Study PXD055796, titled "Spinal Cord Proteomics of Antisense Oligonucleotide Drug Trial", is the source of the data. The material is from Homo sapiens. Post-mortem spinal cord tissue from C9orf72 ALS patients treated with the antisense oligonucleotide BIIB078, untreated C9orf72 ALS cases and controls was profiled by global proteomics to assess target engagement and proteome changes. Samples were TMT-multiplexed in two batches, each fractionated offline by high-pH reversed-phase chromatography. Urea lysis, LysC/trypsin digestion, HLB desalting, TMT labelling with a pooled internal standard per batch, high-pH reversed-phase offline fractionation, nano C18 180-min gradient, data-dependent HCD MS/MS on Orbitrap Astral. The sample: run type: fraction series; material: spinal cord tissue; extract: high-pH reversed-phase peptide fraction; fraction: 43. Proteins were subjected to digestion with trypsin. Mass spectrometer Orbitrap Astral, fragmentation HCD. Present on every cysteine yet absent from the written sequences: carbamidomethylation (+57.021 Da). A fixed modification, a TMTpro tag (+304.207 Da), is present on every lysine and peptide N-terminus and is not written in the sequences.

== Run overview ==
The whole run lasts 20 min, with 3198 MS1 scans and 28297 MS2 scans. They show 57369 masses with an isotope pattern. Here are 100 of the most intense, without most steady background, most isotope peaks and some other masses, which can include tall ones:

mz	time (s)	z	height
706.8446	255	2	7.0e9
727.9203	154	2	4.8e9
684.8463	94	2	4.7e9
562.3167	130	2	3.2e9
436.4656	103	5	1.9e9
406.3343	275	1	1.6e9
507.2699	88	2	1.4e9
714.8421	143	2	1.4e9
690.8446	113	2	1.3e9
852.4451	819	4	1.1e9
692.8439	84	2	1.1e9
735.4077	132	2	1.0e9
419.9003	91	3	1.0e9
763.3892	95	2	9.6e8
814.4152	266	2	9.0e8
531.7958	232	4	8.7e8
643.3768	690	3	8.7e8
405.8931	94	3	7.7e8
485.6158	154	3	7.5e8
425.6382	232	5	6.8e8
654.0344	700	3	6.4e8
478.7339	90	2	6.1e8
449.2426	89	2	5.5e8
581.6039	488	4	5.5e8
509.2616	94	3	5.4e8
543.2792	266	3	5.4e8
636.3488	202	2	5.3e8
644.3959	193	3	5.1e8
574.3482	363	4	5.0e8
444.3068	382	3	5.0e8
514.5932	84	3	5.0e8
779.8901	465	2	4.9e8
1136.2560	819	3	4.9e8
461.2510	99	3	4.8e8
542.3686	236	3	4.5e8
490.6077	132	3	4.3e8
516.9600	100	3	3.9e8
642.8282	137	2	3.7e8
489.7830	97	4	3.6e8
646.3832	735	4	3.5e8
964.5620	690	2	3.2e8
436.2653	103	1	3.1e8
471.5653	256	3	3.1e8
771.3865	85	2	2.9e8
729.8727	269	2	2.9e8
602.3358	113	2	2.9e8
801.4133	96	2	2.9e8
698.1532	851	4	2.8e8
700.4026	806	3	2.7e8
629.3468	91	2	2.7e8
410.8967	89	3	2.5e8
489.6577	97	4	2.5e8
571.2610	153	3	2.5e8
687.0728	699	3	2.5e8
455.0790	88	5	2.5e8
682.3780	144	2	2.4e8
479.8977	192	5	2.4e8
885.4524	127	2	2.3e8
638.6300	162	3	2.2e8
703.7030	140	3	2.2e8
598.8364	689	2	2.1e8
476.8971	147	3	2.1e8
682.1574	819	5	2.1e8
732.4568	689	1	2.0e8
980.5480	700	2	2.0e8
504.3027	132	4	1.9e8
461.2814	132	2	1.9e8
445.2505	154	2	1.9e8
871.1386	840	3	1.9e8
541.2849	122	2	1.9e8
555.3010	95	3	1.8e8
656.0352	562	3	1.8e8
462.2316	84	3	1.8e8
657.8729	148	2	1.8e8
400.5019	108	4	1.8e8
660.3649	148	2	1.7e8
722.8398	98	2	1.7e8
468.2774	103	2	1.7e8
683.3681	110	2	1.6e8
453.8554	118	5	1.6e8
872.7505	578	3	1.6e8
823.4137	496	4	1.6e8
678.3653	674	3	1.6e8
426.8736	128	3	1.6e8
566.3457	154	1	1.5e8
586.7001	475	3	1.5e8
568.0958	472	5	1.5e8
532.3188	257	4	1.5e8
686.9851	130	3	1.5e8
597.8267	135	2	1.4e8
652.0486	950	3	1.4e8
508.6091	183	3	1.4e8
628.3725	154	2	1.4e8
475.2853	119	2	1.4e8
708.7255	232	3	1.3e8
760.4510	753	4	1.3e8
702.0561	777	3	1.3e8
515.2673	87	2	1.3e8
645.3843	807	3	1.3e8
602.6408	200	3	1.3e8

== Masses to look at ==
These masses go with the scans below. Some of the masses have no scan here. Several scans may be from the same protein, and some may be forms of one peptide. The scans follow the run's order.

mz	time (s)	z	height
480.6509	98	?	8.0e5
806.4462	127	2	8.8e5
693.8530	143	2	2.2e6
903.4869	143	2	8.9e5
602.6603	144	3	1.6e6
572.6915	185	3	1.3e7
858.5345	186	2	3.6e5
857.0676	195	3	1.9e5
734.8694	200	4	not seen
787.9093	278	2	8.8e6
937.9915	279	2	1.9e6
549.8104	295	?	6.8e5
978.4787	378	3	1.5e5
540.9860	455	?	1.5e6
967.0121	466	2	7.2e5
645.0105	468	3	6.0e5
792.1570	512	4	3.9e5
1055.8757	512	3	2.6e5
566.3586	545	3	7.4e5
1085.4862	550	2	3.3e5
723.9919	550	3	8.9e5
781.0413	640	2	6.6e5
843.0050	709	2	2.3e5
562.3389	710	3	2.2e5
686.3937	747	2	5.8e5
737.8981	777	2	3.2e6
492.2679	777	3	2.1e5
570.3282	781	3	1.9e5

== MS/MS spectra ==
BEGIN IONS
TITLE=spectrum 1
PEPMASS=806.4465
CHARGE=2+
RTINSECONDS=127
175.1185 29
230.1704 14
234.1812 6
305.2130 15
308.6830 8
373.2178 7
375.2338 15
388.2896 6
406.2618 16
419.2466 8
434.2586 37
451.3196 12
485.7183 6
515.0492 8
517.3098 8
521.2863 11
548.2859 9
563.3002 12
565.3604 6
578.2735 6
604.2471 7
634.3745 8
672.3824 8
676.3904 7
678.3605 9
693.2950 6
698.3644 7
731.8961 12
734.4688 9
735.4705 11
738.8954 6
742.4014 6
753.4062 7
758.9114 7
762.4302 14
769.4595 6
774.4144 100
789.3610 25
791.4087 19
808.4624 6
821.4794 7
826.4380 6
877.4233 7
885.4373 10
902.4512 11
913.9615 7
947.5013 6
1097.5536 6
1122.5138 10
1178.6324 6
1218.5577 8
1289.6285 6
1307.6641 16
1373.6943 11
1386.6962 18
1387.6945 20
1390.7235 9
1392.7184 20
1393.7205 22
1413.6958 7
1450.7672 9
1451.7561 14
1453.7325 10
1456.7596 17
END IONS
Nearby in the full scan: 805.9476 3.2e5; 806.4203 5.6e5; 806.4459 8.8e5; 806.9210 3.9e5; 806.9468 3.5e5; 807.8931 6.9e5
Rank 1: EELDQQNK 99%
Protein: Golgin subfamily A member 4 (GOLGA4, Q13439)
Explained peaks: intact tag = 305.2130, a1 = 406.2618, b1 = 434.2586, y1 = 451.3196, b2 = 563.3002, y2 = 565.3604, b3 = 676.3904, b4 = 791.4087, y4 = 821.4794, b5-NH3 = 902.4512, y7 = 1178.6324

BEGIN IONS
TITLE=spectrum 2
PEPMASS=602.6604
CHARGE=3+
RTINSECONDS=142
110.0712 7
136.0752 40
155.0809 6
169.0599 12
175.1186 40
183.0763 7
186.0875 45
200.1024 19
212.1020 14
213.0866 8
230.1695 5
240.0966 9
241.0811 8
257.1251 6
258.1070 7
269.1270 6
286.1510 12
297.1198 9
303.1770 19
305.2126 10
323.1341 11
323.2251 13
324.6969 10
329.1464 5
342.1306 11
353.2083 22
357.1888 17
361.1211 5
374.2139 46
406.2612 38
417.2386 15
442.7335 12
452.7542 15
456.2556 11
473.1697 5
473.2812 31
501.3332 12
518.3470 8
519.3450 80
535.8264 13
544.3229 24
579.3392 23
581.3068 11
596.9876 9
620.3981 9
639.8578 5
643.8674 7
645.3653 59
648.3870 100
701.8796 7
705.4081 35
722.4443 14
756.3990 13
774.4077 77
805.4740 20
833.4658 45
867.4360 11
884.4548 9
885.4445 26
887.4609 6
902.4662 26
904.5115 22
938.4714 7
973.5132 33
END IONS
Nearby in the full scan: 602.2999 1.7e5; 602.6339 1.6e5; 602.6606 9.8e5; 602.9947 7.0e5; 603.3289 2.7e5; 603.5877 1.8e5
Rank 1: TLEGQAQETAVAQR 99%
Protein: Protein AHNAK2 (AHNAK2, Q8IVF2)
Explained peaks: y1 = 175.1186, internal GQ = 186.0875, internal QA = 200.1024, internal QE-H2O = 240.0966, internal GQA = 257.1251, internal QE = 258.1070, y2-NH3 = 286.1510, y2 = 303.1770, intact tag = 305.2126, internal AQE = 329.1464, y3-NH3 = 357.1888, y3 = 374.2139, b1 = 406.2612, y8-H2O²⁺ = 442.7335, y4-NH3 = 456.2556, y4 = 473.2812, b2-H2O = 501.3332, b2 = 519.3450, y5 = 544.3229, parent-NH3³⁺ = 596.9876, a3 = 620.3981, y6 = 645.3653, b3 = 648.3870, b4 = 705.4081, y7-H2O = 756.3990, y7 = 774.4077, a5 = 805.4740, b5 = 833.4658, y8-H2O = 884.4548, y8-NH3 = 885.4445, y8 = 902.4662, b6 = 904.5115

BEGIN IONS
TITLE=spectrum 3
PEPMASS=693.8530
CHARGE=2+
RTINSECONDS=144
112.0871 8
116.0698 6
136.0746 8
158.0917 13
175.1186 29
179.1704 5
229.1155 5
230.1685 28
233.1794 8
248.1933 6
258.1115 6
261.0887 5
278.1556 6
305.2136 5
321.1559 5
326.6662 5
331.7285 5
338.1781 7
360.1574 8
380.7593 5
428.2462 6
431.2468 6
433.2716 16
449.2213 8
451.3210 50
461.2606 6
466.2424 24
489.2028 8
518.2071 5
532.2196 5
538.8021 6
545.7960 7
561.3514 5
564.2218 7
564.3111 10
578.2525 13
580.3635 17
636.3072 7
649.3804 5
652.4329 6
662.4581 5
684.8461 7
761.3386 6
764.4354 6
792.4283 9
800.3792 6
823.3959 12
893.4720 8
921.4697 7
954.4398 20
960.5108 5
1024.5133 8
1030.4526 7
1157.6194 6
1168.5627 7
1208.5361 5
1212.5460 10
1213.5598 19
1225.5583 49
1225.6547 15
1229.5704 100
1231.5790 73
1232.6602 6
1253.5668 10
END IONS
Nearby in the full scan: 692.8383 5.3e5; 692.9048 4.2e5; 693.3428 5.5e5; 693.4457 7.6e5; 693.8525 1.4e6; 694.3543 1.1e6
Rank 1: QMEVEQYR 99%
Protein: V-type proton ATPase subunit G 2 (ATP6V1G2, O95670)
Explained peaks: immonium R-NH3 = 112.0871, immonium Y = 136.0746, y1-NH3 = 158.0917, y1 = 175.1186, intact tag = 305.2136, y2-NH3 = 321.1559, y2 = 338.1781, internal MEV = 360.1574, b1 = 433.2716, y3-NH3 = 449.2213, y3 = 466.2424, internal MEVE = 489.2028, b2 = 564.3111, y4-NH3 = 578.2525, parent-H2O²⁺ = 684.8461, a4 = 764.4354, b4 = 792.4283, y6 = 823.3959, a5 = 893.4720, b5 = 921.4697, y7 = 954.4398

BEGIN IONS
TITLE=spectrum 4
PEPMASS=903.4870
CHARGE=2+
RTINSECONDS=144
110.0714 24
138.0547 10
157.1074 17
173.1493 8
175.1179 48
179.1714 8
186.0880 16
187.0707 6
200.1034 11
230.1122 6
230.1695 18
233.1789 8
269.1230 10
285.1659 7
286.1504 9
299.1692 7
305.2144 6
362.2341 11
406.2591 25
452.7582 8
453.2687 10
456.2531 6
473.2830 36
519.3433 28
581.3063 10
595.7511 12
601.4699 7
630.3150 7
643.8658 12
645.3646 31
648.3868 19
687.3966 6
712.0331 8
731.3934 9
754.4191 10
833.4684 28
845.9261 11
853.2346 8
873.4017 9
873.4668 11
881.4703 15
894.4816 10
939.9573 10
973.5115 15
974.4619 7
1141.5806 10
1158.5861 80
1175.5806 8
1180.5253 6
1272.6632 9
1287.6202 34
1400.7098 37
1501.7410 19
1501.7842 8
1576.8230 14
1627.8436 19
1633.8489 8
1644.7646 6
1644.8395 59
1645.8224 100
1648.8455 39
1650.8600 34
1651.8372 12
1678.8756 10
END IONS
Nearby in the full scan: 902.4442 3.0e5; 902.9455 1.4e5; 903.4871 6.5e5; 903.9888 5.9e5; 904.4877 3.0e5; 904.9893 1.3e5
Same neutral mass as scan 2, in a different charge state and at about the same time. Recurring here: scan 2's b1, b2, b3, b5, y1, y4 and y6.
Rank 1: TLEGQAQETAVAQR 99%
Protein: Protein AHNAK2 (AHNAK2, Q8IVF2)
Explained peaks: y1-H2O = 157.1074, y1 = 175.1179, y2-H2O = 285.1659, y2-NH3 = 286.1504, internal VAQ = 299.1692, intact tag = 305.2144, b1 = 406.2591, y4-NH3 = 456.2531, y4 = 473.2830, b2 = 519.3433, y6 = 645.3646, b3 = 648.3868, b4-H2O = 687.3966, b5 = 833.4684, parent-H2O²⁺ = 894.4816, y9 = 973.5115, y11 = 1158.5861, y12 = 1287.6202, y13 = 1400.7098

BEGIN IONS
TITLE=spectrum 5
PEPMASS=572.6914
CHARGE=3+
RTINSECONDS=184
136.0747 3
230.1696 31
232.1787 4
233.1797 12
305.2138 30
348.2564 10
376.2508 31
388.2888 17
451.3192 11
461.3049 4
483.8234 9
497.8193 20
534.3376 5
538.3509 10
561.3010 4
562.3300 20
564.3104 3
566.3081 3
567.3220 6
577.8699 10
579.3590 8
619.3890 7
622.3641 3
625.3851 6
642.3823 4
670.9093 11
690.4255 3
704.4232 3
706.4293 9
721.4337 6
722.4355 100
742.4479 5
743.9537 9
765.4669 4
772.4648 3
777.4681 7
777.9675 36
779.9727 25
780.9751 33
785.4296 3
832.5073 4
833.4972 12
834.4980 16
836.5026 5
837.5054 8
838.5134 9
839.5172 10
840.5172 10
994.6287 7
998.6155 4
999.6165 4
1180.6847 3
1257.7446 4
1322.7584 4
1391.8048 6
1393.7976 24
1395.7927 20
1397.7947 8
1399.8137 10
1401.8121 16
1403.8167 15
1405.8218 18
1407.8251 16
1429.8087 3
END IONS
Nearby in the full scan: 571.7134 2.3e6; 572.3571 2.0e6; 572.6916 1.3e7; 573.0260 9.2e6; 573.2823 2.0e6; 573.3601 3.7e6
Rank 1: AWKPSSK 99%
Protein: Eukaryotic translation initiation factor 4 gamma 1 (EIF4G1, Q04637)
Explained peaks: intact tag = 305.2138, a1 = 348.2564, b1 = 376.2508, y1 = 451.3192, b3²⁺ = 497.8193, a2 = 534.3376, y2 = 538.3509, b2 = 562.3300, y5²⁺ = 577.8699, y3 = 625.3851, y6²⁺ = 670.9093, y4-H2O = 704.4232, y4 = 722.4355, b3 = 994.6287

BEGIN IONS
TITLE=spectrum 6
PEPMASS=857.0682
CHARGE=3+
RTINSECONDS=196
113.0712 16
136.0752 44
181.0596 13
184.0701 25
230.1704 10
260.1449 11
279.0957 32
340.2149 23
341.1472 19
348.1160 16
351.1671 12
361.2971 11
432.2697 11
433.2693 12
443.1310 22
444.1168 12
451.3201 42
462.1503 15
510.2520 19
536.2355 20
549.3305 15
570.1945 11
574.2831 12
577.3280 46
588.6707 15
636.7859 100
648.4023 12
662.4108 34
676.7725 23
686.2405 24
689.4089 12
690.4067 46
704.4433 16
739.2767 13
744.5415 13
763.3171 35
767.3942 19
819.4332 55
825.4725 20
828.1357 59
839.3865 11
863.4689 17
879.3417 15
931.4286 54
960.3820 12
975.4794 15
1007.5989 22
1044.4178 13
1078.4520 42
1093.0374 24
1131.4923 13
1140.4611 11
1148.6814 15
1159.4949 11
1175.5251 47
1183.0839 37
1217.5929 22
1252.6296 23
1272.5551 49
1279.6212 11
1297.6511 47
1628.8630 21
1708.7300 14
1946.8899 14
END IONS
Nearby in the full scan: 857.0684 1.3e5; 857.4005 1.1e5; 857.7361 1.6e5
Rank 1: QSGLYDSQNPPTVN(+0.98)NCAQDR 80%
Protein: Formin-binding protein 1 (FNBP1, Q96RU3), if the peptide is right
Explained peaks: immonium Y = 136.0752, b1 = 433.2693, a3 = 549.3305, b3 = 577.3280, y11²⁺ = 636.7859, b4 = 690.4067, y6 = 763.3171, y8-NH3 = 960.3820, y9 = 1078.4520, y10 = 1175.5251, y11 = 1272.5551, b9-H2O = 1279.6212, b9 = 1297.6511

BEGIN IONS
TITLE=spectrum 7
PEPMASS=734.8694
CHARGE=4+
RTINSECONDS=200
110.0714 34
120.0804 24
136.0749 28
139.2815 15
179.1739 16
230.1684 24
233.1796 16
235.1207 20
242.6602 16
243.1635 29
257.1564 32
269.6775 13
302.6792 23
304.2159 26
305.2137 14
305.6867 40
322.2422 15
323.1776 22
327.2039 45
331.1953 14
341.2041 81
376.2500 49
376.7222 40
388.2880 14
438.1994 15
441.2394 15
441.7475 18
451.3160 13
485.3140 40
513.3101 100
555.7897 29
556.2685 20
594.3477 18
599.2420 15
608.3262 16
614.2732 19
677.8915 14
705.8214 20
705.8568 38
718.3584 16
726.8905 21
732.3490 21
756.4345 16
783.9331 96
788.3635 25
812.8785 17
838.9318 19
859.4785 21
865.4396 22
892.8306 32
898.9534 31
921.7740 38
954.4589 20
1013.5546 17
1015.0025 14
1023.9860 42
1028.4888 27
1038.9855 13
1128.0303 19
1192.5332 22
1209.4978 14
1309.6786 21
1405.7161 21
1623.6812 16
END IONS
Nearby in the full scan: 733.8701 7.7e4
Rank 1: AHPAAEEEDDPDRPIEFSSSK picked at isotope +1 99%
Protein: Ubiquinol-cytochrome c reductase complex assembly factor 4 (UQCC4, Q4G0I0)
Explained peaks: immonium H = 110.0714, immonium F = 120.0804, b2²⁺ = 257.1564, y2²⁺ = 269.6775, intact tag = 305.2137, b3²⁺ = 305.6867, b4²⁺ = 341.2041, b1 = 376.2500, b5²⁺ = 376.7222, b6²⁺ = 441.2394, y1 = 451.3160, a2 = 485.3140, b2 = 513.3101, y9²⁺ = 677.8915, y10-NH3²⁺ = 726.8905, y11²⁺ = 783.9331, y5 = 859.4785, y13²⁺ = 898.9534, y14-H2O²⁺ = 954.4589, b16²⁺ = 1038.9855, y17²⁺ = 1128.0303

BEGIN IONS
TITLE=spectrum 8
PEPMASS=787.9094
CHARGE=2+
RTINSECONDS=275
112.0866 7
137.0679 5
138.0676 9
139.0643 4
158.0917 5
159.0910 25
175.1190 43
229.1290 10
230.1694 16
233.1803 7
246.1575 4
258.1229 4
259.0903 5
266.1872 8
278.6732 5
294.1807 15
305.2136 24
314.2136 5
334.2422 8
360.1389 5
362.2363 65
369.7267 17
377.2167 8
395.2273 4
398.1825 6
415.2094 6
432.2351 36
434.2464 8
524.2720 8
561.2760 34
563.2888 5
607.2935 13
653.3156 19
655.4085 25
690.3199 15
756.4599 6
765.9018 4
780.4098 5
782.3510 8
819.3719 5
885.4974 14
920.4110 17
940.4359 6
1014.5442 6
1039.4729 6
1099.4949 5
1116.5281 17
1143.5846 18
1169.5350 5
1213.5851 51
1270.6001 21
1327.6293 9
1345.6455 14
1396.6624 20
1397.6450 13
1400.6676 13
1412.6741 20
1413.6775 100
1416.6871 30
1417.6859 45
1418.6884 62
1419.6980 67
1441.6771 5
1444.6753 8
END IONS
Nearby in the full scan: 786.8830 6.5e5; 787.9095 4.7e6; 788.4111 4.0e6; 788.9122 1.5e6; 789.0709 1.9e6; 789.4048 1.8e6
Rank 1: GPPVTEEEWAR 99%
Protein: TBC1 domain family member 17 (TBC1D17, Q9HA65)
Explained peaks: immonium R-NH3 = 112.0866, y1-NH3 = 158.0917, immonium W = 159.0910, y1 = 175.1190, y2-NH3 = 229.1290, y2 = 246.1575, internal PPV = 294.1807, intact tag = 305.2136, a1 = 334.2422, internal TEE = 360.1389, b1 = 362.2363, internal PPVT = 395.2273, y3-NH3 = 415.2094, y3 = 432.2351, internal PPVTE = 524.2720, y4 = 561.2760, y10²⁺ = 607.2935, internal PPVTEE = 653.3156, b4 = 655.4085, y5 = 690.3199, b5 = 756.4599, y6 = 819.3719, b6 = 885.4974, y7 = 920.4110, b7 = 1014.5442, y9-NH3 = 1099.4949, y9 = 1116.5281, b8 = 1143.5846, y10 = 1213.5851

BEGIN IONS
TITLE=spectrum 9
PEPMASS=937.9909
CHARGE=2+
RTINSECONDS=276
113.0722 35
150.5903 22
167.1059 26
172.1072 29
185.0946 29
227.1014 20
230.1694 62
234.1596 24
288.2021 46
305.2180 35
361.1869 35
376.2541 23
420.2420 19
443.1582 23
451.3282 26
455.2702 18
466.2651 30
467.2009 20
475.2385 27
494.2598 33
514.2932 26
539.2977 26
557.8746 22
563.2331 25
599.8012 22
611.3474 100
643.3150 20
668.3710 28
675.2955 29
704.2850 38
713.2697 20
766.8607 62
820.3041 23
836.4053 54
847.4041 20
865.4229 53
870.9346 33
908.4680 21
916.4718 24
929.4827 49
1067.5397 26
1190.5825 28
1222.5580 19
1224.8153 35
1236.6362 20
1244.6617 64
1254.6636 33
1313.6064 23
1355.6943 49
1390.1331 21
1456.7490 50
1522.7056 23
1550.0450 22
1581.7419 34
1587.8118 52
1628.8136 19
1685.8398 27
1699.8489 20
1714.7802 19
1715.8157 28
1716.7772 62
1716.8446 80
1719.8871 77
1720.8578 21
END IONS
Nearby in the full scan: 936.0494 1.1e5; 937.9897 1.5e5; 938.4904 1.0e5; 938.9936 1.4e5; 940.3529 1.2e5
Rank 1: DTTEGGTQIGPPEIR 99%
Protein: Protein AHNAK2 (AHNAK2, Q8IVF2)
Explained peaks: y2 = 288.2021, b1 = 420.2420, y8²⁺ = 455.2702, y4 = 514.2932, y5 = 611.3474, y6 = 668.3710, b6-H2O = 847.4041, b6 = 865.4229, parent-NH3²⁺ = 929.4827, b9-NH3 = 1190.5825, y12-NH3 = 1236.6362, b13 = 1587.8118

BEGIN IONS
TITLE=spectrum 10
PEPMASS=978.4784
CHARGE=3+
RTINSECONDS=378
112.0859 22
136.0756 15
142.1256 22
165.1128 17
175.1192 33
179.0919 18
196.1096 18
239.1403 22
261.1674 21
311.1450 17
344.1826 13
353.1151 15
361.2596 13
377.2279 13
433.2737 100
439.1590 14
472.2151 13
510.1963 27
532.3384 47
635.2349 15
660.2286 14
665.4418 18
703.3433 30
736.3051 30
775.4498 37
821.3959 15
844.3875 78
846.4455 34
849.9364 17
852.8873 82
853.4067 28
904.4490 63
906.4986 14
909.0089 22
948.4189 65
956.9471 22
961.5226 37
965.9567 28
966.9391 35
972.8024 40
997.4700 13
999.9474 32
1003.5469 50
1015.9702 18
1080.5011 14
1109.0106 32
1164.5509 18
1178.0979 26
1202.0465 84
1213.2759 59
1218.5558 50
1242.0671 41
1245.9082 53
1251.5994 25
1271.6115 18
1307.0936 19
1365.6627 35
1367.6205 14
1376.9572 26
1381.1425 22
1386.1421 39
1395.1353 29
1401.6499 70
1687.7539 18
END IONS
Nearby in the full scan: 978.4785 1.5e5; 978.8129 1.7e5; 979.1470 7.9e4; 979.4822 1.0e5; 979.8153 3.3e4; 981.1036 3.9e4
Rank 1: QVWGEVPEPSDRSEEPETPAAYR 90%
Protein: Ubiquinol-cytochrome c reductase complex assembly factor 4 (UQCC4, Q4G0I0)
Explained peaks: immonium R-NH3 = 112.0859, immonium Y = 136.0756, y1 = 175.1192, b1 = 433.2737, b2 = 532.3384, y12²⁺ = 703.3433, b4 = 775.4498, y15-NH3²⁺ = 844.3875, y15²⁺ = 852.8873, y8 = 904.4490, y17-H2O²⁺ = 956.9471, y17²⁺ = 965.9567, parent-NH3³⁺ = 972.8024, b6 = 1003.5469, y22-H2O²⁺ = 1242.0671, y15-NH3 = 1687.7539

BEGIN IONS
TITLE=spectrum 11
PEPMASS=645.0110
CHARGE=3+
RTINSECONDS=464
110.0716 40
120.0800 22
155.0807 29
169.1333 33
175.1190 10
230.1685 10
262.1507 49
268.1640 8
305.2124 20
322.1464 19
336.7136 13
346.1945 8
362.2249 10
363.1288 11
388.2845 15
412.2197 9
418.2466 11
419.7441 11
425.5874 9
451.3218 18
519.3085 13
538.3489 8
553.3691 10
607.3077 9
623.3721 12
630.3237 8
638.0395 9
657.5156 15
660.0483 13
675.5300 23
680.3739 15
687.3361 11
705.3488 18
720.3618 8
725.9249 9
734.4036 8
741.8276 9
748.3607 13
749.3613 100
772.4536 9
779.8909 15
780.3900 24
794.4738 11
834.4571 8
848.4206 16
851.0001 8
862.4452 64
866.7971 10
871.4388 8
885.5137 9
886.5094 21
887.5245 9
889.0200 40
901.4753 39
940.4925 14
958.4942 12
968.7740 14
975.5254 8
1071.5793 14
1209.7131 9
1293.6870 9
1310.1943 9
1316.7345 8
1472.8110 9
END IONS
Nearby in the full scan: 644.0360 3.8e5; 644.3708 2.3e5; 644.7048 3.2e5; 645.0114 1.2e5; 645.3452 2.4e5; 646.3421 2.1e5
Rank 1: EEGELIGPVGTGLDSR 90%
Protein: Protein AHNAK2 (AHNAK2, Q8IVF2)
Explained peaks: y1 = 175.1190, y2 = 262.1507, internal IGP = 268.1640, intact tag = 305.2124, internal PVGTG = 412.2197, y6-H2O = 630.3237, y7-H2O = 687.3361, y7 = 705.3488, b4 = 749.3613, a5 = 834.4571, b5 = 862.4452, y9 = 901.4753, y10-H2O = 940.4925, y10 = 958.4942, b6 = 975.5254, y11 = 1071.5793

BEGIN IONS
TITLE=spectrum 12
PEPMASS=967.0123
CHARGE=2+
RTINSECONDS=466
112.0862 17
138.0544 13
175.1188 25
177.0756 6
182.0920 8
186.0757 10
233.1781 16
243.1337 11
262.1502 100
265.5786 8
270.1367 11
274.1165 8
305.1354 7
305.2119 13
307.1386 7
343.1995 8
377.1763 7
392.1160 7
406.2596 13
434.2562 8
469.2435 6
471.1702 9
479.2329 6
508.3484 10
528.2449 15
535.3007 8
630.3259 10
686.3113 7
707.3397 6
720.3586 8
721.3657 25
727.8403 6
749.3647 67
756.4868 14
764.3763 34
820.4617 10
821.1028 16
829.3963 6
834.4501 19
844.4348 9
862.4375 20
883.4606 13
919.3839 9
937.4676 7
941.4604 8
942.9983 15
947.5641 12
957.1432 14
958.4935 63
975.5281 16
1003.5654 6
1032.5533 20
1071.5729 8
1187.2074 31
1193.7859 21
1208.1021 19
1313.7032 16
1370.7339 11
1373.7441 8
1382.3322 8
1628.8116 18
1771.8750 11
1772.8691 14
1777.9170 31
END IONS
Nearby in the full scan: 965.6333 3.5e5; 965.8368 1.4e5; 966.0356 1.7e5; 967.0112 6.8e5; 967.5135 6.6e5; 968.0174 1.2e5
The same neutral mass as scan 11, at another charge and at about the same time. Shared peaks include that scan's b4, b5, b6, y1, y2, y10 and y11.
Rank 1: EEGELIGPVGTGLDSR 99%
Protein: Protein AHNAK2 (AHNAK2, Q8IVF2)
Explained peaks: immonium R-NH3 = 112.0862, y1 = 175.1188, internal EL = 243.1337, y2 = 262.1502, intact tag = 305.2119, y3 = 377.1763, a1 = 406.2596, b1 = 434.2562, a2 = 535.3007, y6-H2O = 630.3259, a4 = 721.3657, b4 = 749.3647, a5 = 834.4501, b5-H2O = 844.4348, b5 = 862.4375, y9-H2O = 883.4606, y10-NH3 = 941.4604, y10 = 958.4935, b6 = 975.5281, b7 = 1032.5533, y11 = 1071.5729, y13 = 1313.7032, y14 = 1370.7339

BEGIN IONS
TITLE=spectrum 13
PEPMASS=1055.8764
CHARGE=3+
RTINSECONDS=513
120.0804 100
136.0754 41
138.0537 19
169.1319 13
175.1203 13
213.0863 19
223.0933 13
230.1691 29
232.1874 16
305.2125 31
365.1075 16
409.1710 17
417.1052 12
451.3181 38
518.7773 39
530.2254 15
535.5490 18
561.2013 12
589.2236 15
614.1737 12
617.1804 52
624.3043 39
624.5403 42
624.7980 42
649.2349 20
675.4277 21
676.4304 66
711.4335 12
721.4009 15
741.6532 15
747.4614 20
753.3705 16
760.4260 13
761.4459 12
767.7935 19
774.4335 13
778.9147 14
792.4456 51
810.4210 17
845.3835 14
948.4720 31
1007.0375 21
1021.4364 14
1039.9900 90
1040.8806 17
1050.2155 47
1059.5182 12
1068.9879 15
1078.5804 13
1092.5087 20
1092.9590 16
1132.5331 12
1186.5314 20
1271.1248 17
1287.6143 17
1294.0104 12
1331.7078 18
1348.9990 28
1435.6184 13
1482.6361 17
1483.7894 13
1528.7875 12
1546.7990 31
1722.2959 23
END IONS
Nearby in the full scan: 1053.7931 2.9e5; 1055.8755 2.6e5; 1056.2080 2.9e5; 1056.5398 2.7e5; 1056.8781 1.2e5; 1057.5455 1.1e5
Rank 1: TDVTAPDVEVSQPGM(+15.99)EVDVEAPGAK 90%
Protein: Protein AHNAK2 (AHNAK2, Q8IVF2)
Explained peaks: intact tag = 305.2125, y1 = 451.3181, internal PGM(+15.99)EV = 530.2254, y4 = 676.4304, b4 = 721.4009, y5 = 747.4614, y12-NH3²⁺ = 753.3705, b5-H2O = 774.4335, b5 = 792.4456, y13²⁺ = 810.4210, parent-NH3³⁺ = 1050.2155, b10 = 1331.7078, b12-H2O = 1528.7875, b12 = 1546.7990

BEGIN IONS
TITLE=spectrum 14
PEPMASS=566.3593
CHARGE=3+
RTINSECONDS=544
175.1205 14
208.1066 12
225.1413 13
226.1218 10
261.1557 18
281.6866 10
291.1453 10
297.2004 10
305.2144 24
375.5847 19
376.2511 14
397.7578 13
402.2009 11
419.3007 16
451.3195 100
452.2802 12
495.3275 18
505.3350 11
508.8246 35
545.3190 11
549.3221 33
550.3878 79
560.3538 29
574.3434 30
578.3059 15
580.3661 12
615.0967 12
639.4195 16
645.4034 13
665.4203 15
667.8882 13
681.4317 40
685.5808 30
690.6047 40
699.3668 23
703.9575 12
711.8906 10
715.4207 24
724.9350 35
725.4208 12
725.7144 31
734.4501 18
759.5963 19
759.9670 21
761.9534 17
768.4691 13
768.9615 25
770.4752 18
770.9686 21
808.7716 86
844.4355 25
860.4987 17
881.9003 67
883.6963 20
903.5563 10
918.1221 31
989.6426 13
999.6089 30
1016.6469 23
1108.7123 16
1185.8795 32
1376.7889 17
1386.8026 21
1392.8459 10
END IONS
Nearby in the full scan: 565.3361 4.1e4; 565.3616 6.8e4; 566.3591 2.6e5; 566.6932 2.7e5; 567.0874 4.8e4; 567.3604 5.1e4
Rank 1: REILSLMVK 90%
Protein: TNF receptor-associated factor 6 (TRAF6, Q9Y4K3)
Explained peaks: intact tag = 305.2144, y4²⁺ = 397.7578, y1 = 451.3195, b5²⁺ = 452.2802, b6²⁺ = 508.8246, y2 = 550.3878, parent-H2O³⁺ = 560.3538, b7²⁺ = 574.3434, y3 = 681.4317, b5 = 903.5563, b6-NH3 = 999.6089, b6 = 1016.6469

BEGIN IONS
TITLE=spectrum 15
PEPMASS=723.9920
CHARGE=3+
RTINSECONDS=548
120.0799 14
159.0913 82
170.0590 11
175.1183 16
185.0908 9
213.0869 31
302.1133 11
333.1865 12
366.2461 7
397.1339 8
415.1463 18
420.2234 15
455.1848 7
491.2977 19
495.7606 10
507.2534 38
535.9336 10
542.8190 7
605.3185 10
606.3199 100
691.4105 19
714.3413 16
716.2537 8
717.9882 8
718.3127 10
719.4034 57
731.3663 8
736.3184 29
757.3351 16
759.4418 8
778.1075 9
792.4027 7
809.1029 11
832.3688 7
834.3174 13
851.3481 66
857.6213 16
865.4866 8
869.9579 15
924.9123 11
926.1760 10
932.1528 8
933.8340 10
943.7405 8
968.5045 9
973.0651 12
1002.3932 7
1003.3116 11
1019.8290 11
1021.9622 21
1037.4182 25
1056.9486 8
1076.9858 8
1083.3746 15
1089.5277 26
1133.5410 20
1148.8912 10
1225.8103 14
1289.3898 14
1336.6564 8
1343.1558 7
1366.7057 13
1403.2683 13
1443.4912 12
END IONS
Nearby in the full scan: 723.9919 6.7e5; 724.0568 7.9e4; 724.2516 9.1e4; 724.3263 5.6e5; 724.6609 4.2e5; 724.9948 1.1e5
Rank 1: WDLPDSDWDNDSSSAR 99%
Protein: Spectrin beta chain, non-erythrocytic 2 (SPTBN2, O15020)
Explained peaks: immonium W = 159.0913, y1 = 175.1183, internal PD-CO = 185.0908, internal PD = 213.0869, internal DW = 302.1133, y3 = 333.1865, internal PDSD = 415.1463, y4 = 420.2234, b1 = 491.2977, y5 = 507.2534, b2 = 606.3199, a3 = 691.4105, internal PDSDWD = 716.2537, parent-H2O³⁺ = 717.9882, parent-NH3³⁺ = 718.3127, b3 = 719.4034, y7 = 736.3184, y8-NH3 = 834.3174, y8 = 851.3481, y9 = 1037.4182, b7 = 1133.5410

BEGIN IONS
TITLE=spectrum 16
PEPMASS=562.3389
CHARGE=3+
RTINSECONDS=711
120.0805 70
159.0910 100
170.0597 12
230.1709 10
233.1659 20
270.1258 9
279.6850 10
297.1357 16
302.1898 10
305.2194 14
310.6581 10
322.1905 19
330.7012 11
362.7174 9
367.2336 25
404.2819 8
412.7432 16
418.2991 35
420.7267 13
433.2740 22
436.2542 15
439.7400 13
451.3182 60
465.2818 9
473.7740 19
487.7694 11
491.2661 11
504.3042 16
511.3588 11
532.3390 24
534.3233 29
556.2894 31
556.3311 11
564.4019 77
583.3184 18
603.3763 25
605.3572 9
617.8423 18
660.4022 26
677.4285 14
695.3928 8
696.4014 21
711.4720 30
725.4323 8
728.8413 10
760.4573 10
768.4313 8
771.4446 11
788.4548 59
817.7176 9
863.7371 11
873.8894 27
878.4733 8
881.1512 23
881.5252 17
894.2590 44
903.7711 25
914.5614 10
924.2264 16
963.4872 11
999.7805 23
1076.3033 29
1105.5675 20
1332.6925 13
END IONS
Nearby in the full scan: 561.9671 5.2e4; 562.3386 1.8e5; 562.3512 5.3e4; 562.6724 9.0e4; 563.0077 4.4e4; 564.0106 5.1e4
Rank 1: LNAGQWFLK 99%
Protein: Glycerophosphodiester phosphodiesterase domain-containing protein 5 (GDPD5, Q8WTR4)
Explained peaks: immonium F = 120.0805, immonium W = 159.0910, b1 = 418.2991, y1 = 451.3182, b2 = 532.3390, parent-H2O³⁺ = 556.3311, y2 = 564.4019, b3 = 603.3763, b4 = 660.4022, y3 = 711.4720, a5 = 760.4573, b5 = 788.4548

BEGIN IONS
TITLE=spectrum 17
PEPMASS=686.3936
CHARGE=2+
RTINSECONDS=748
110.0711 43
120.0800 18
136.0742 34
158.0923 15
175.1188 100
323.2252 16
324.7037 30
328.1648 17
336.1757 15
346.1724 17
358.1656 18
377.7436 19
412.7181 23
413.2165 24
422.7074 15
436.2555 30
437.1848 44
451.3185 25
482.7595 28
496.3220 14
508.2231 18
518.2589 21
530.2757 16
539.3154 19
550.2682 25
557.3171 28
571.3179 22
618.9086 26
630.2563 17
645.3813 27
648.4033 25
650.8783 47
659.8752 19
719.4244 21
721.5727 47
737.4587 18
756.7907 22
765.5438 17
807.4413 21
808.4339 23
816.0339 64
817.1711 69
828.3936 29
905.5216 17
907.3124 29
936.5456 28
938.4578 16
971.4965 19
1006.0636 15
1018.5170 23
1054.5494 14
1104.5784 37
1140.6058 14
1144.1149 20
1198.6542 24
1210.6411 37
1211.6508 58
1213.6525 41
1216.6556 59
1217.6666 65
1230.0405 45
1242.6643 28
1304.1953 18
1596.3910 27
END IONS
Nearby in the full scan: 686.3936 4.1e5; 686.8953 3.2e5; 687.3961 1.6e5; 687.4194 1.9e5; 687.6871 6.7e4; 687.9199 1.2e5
Rank 1: MVLCYLIR 95%
Protein: Rho GTPase-activating protein 39 (ARHGAP39, Q9C0H5)
Explained peaks: immonium Y = 136.0742, y1-NH3 = 158.0923, y1 = 175.1188, b1 = 436.2555, b3 = 648.4033, b4 = 808.4339, y7 = 936.5456, b5 = 971.4965

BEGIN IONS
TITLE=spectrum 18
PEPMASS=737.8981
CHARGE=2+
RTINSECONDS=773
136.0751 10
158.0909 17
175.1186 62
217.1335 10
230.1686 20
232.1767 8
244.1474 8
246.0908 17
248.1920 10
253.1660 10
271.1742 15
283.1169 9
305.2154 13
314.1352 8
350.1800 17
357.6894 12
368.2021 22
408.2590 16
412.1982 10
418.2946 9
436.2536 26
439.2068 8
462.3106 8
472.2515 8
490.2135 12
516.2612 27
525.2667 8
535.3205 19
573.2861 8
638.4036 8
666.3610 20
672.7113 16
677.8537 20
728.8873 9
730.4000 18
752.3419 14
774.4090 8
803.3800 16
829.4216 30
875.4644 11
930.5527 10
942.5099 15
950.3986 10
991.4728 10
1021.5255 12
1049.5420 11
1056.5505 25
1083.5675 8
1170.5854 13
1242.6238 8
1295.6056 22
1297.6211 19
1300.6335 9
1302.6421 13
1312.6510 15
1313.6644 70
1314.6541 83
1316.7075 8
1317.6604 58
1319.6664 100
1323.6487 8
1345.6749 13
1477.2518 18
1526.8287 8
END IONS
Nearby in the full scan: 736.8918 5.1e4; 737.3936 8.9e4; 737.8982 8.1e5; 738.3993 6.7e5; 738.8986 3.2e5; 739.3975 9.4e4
Rank 1: MVMYLNMLR 99%
Protein: Sorting nexin-27 (SNX27, Q96L92)
Explained peaks: immonium Y = 136.0751, y1-NH3 = 158.0909, y1 = 175.1186, y2-NH3 = 271.1742, intact tag = 305.2154, a1 = 408.2590, b1 = 436.2536, y4-NH3 = 516.2612, b2 = 535.3205, b3 = 666.3610, parent-H2O²⁺ = 728.8873, b4 = 829.4216, b5 = 942.5099, b6 = 1056.5505

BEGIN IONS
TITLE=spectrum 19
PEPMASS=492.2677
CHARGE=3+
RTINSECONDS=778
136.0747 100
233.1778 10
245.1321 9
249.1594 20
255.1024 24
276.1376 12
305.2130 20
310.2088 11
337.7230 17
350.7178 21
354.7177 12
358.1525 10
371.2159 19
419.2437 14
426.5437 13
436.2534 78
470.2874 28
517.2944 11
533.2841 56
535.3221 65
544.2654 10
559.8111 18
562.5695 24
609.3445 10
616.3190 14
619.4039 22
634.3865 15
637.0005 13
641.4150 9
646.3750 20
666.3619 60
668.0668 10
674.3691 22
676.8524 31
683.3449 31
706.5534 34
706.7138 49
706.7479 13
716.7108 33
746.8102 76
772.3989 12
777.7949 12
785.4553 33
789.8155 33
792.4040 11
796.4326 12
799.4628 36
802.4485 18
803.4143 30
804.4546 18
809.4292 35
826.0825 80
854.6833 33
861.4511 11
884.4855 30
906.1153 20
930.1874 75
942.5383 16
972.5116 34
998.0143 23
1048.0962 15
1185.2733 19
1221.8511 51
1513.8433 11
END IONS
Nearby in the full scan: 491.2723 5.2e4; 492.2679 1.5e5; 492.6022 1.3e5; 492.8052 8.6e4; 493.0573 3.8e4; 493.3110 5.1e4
The same neutral mass as scan 18, at another charge and at about the same time. The peaks in common include that scan's b1, b2 and b3.
Rank 1: MVMYLNMLR 99%
Protein: Sorting nexin-27 (SNX27, Q96L92)
Explained peaks: immonium Y = 136.0747, intact tag = 305.2130, y3 = 419.2437, b1 = 436.2534, y4 = 533.2841, b2 = 535.3221, y5 = 646.3750, b3 = 666.3619, y6-NH3 = 792.4040, y6 = 809.4292

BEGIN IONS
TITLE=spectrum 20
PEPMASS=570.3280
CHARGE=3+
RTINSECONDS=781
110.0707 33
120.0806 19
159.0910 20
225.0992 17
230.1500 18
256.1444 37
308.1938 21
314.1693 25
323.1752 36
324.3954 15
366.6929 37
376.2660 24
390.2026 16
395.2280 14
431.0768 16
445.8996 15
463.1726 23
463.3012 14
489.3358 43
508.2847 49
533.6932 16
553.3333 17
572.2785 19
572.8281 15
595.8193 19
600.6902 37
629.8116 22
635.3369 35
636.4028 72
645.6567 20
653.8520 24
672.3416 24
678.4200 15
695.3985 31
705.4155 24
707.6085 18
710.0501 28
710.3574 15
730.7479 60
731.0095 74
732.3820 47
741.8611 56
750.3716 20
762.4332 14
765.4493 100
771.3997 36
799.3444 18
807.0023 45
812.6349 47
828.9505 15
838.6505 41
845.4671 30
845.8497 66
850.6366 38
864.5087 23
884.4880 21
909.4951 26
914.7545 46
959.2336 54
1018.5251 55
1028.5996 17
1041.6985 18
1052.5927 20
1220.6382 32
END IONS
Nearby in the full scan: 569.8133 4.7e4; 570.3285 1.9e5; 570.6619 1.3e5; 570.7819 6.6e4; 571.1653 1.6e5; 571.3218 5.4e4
Rank 1: ALFEVISHSFVR 99%
Protein: Sorting nexin-27 (SNX27, Q96L92)
Explained peaks: immonium H = 110.0707, immonium F = 120.0806, y5-H2O²⁺ = 314.1693, y5²⁺ = 323.1752, y6²⁺ = 366.6929, internal LFE = 390.2026, b2 = 489.3358, y4 = 508.2847, b3 = 636.4028, y6 = 732.3820, b4 = 765.4493, y7 = 845.4671, b5 = 864.5087, y10 = 1220.6382

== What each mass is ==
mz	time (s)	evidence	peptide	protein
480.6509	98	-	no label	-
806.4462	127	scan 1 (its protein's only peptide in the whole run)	EELDQQNK	GOLGA4 (rests on one peptide)
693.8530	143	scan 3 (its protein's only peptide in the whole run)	QMEVEQYR	ATP6V1G2 (rests on one peptide)
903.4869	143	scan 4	TLEGQAQETAVAQR	AHNAK2
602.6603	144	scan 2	TLEGQAQETAVAQR	AHNAK2
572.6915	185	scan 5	AWKPSSK	EIF4G1
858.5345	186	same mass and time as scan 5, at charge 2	AWKPSSK	EIF4G1
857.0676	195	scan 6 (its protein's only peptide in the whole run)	QSGLYDSQNPPTVN(+0.98)NCAQDR (uncertain)	FNBP1, if the peptide is right (rests on one peptide)
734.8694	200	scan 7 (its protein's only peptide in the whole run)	AHPAAEEEDDPDRPIEFSSSK picked at isotope +1	UQCC4 (rests on one peptide)
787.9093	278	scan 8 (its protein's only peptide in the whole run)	GPPVTEEEWAR	TBC1D17 (rests on one peptide)
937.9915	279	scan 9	DTTEGGTQIGPPEIR	AHNAK2
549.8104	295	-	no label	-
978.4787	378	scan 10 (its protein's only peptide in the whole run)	QVWGEVPEPSDRSEEPETPAAYR	UQCC4 (rests on one peptide)
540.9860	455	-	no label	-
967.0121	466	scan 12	EEGELIGPVGTGLDSR	AHNAK2
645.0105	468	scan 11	EEGELIGPVGTGLDSR	AHNAK2
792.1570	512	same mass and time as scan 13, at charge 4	TDVTAPDVEVSQPGM(+15.99)EVDVEAPGAK	AHNAK2
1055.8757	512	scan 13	TDVTAPDVEVSQPGM(+15.99)EVDVEAPGAK	AHNAK2
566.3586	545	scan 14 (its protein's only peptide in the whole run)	REILSLMVK	TRAF6 (rests on one peptide)
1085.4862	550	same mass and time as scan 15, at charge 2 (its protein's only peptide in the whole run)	WDLPDSDWDNDSSSAR	SPTBN2 (rests on one peptide)
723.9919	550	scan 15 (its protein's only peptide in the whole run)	WDLPDSDWDNDSSSAR	SPTBN2 (rests on one peptide)
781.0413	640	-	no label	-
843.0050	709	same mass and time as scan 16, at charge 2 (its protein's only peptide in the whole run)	LNAGQWFLK	GDPD5 (rests on one peptide)
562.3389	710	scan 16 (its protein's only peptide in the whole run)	LNAGQWFLK	GDPD5 (rests on one peptide)
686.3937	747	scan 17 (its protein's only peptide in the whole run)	MVLCYLIR	ARHGAP39 (rests on one peptide)
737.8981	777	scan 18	MVMYLNMLR	SNX27
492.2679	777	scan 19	MVMYLNMLR	SNX27
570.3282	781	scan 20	ALFEVISHSFVR	SNX27

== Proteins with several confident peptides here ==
- Scans 2, 4, 9, 11, 12 and 13: 4 peptides of Protein AHNAK2 (AHNAK2, Q8IVF2). These scans cover residues 423-436, 469-483, 3095-3119 and 5746-5761 of its 5795 residues.
- Scans 7 and 10: 2 peptides of Ubiquinol-cytochrome c reductase complex assembly factor 4 (UQCC4, Q4G0I0). These scans cover residues 36-56 and 107-129 of its 132 residues.
- Scans 18, 19 and 20: 2 peptides of Sorting nexin-27 (SNX27, Q96L92). These scans cover residues 319-330 and 411-419 of its 541 residues.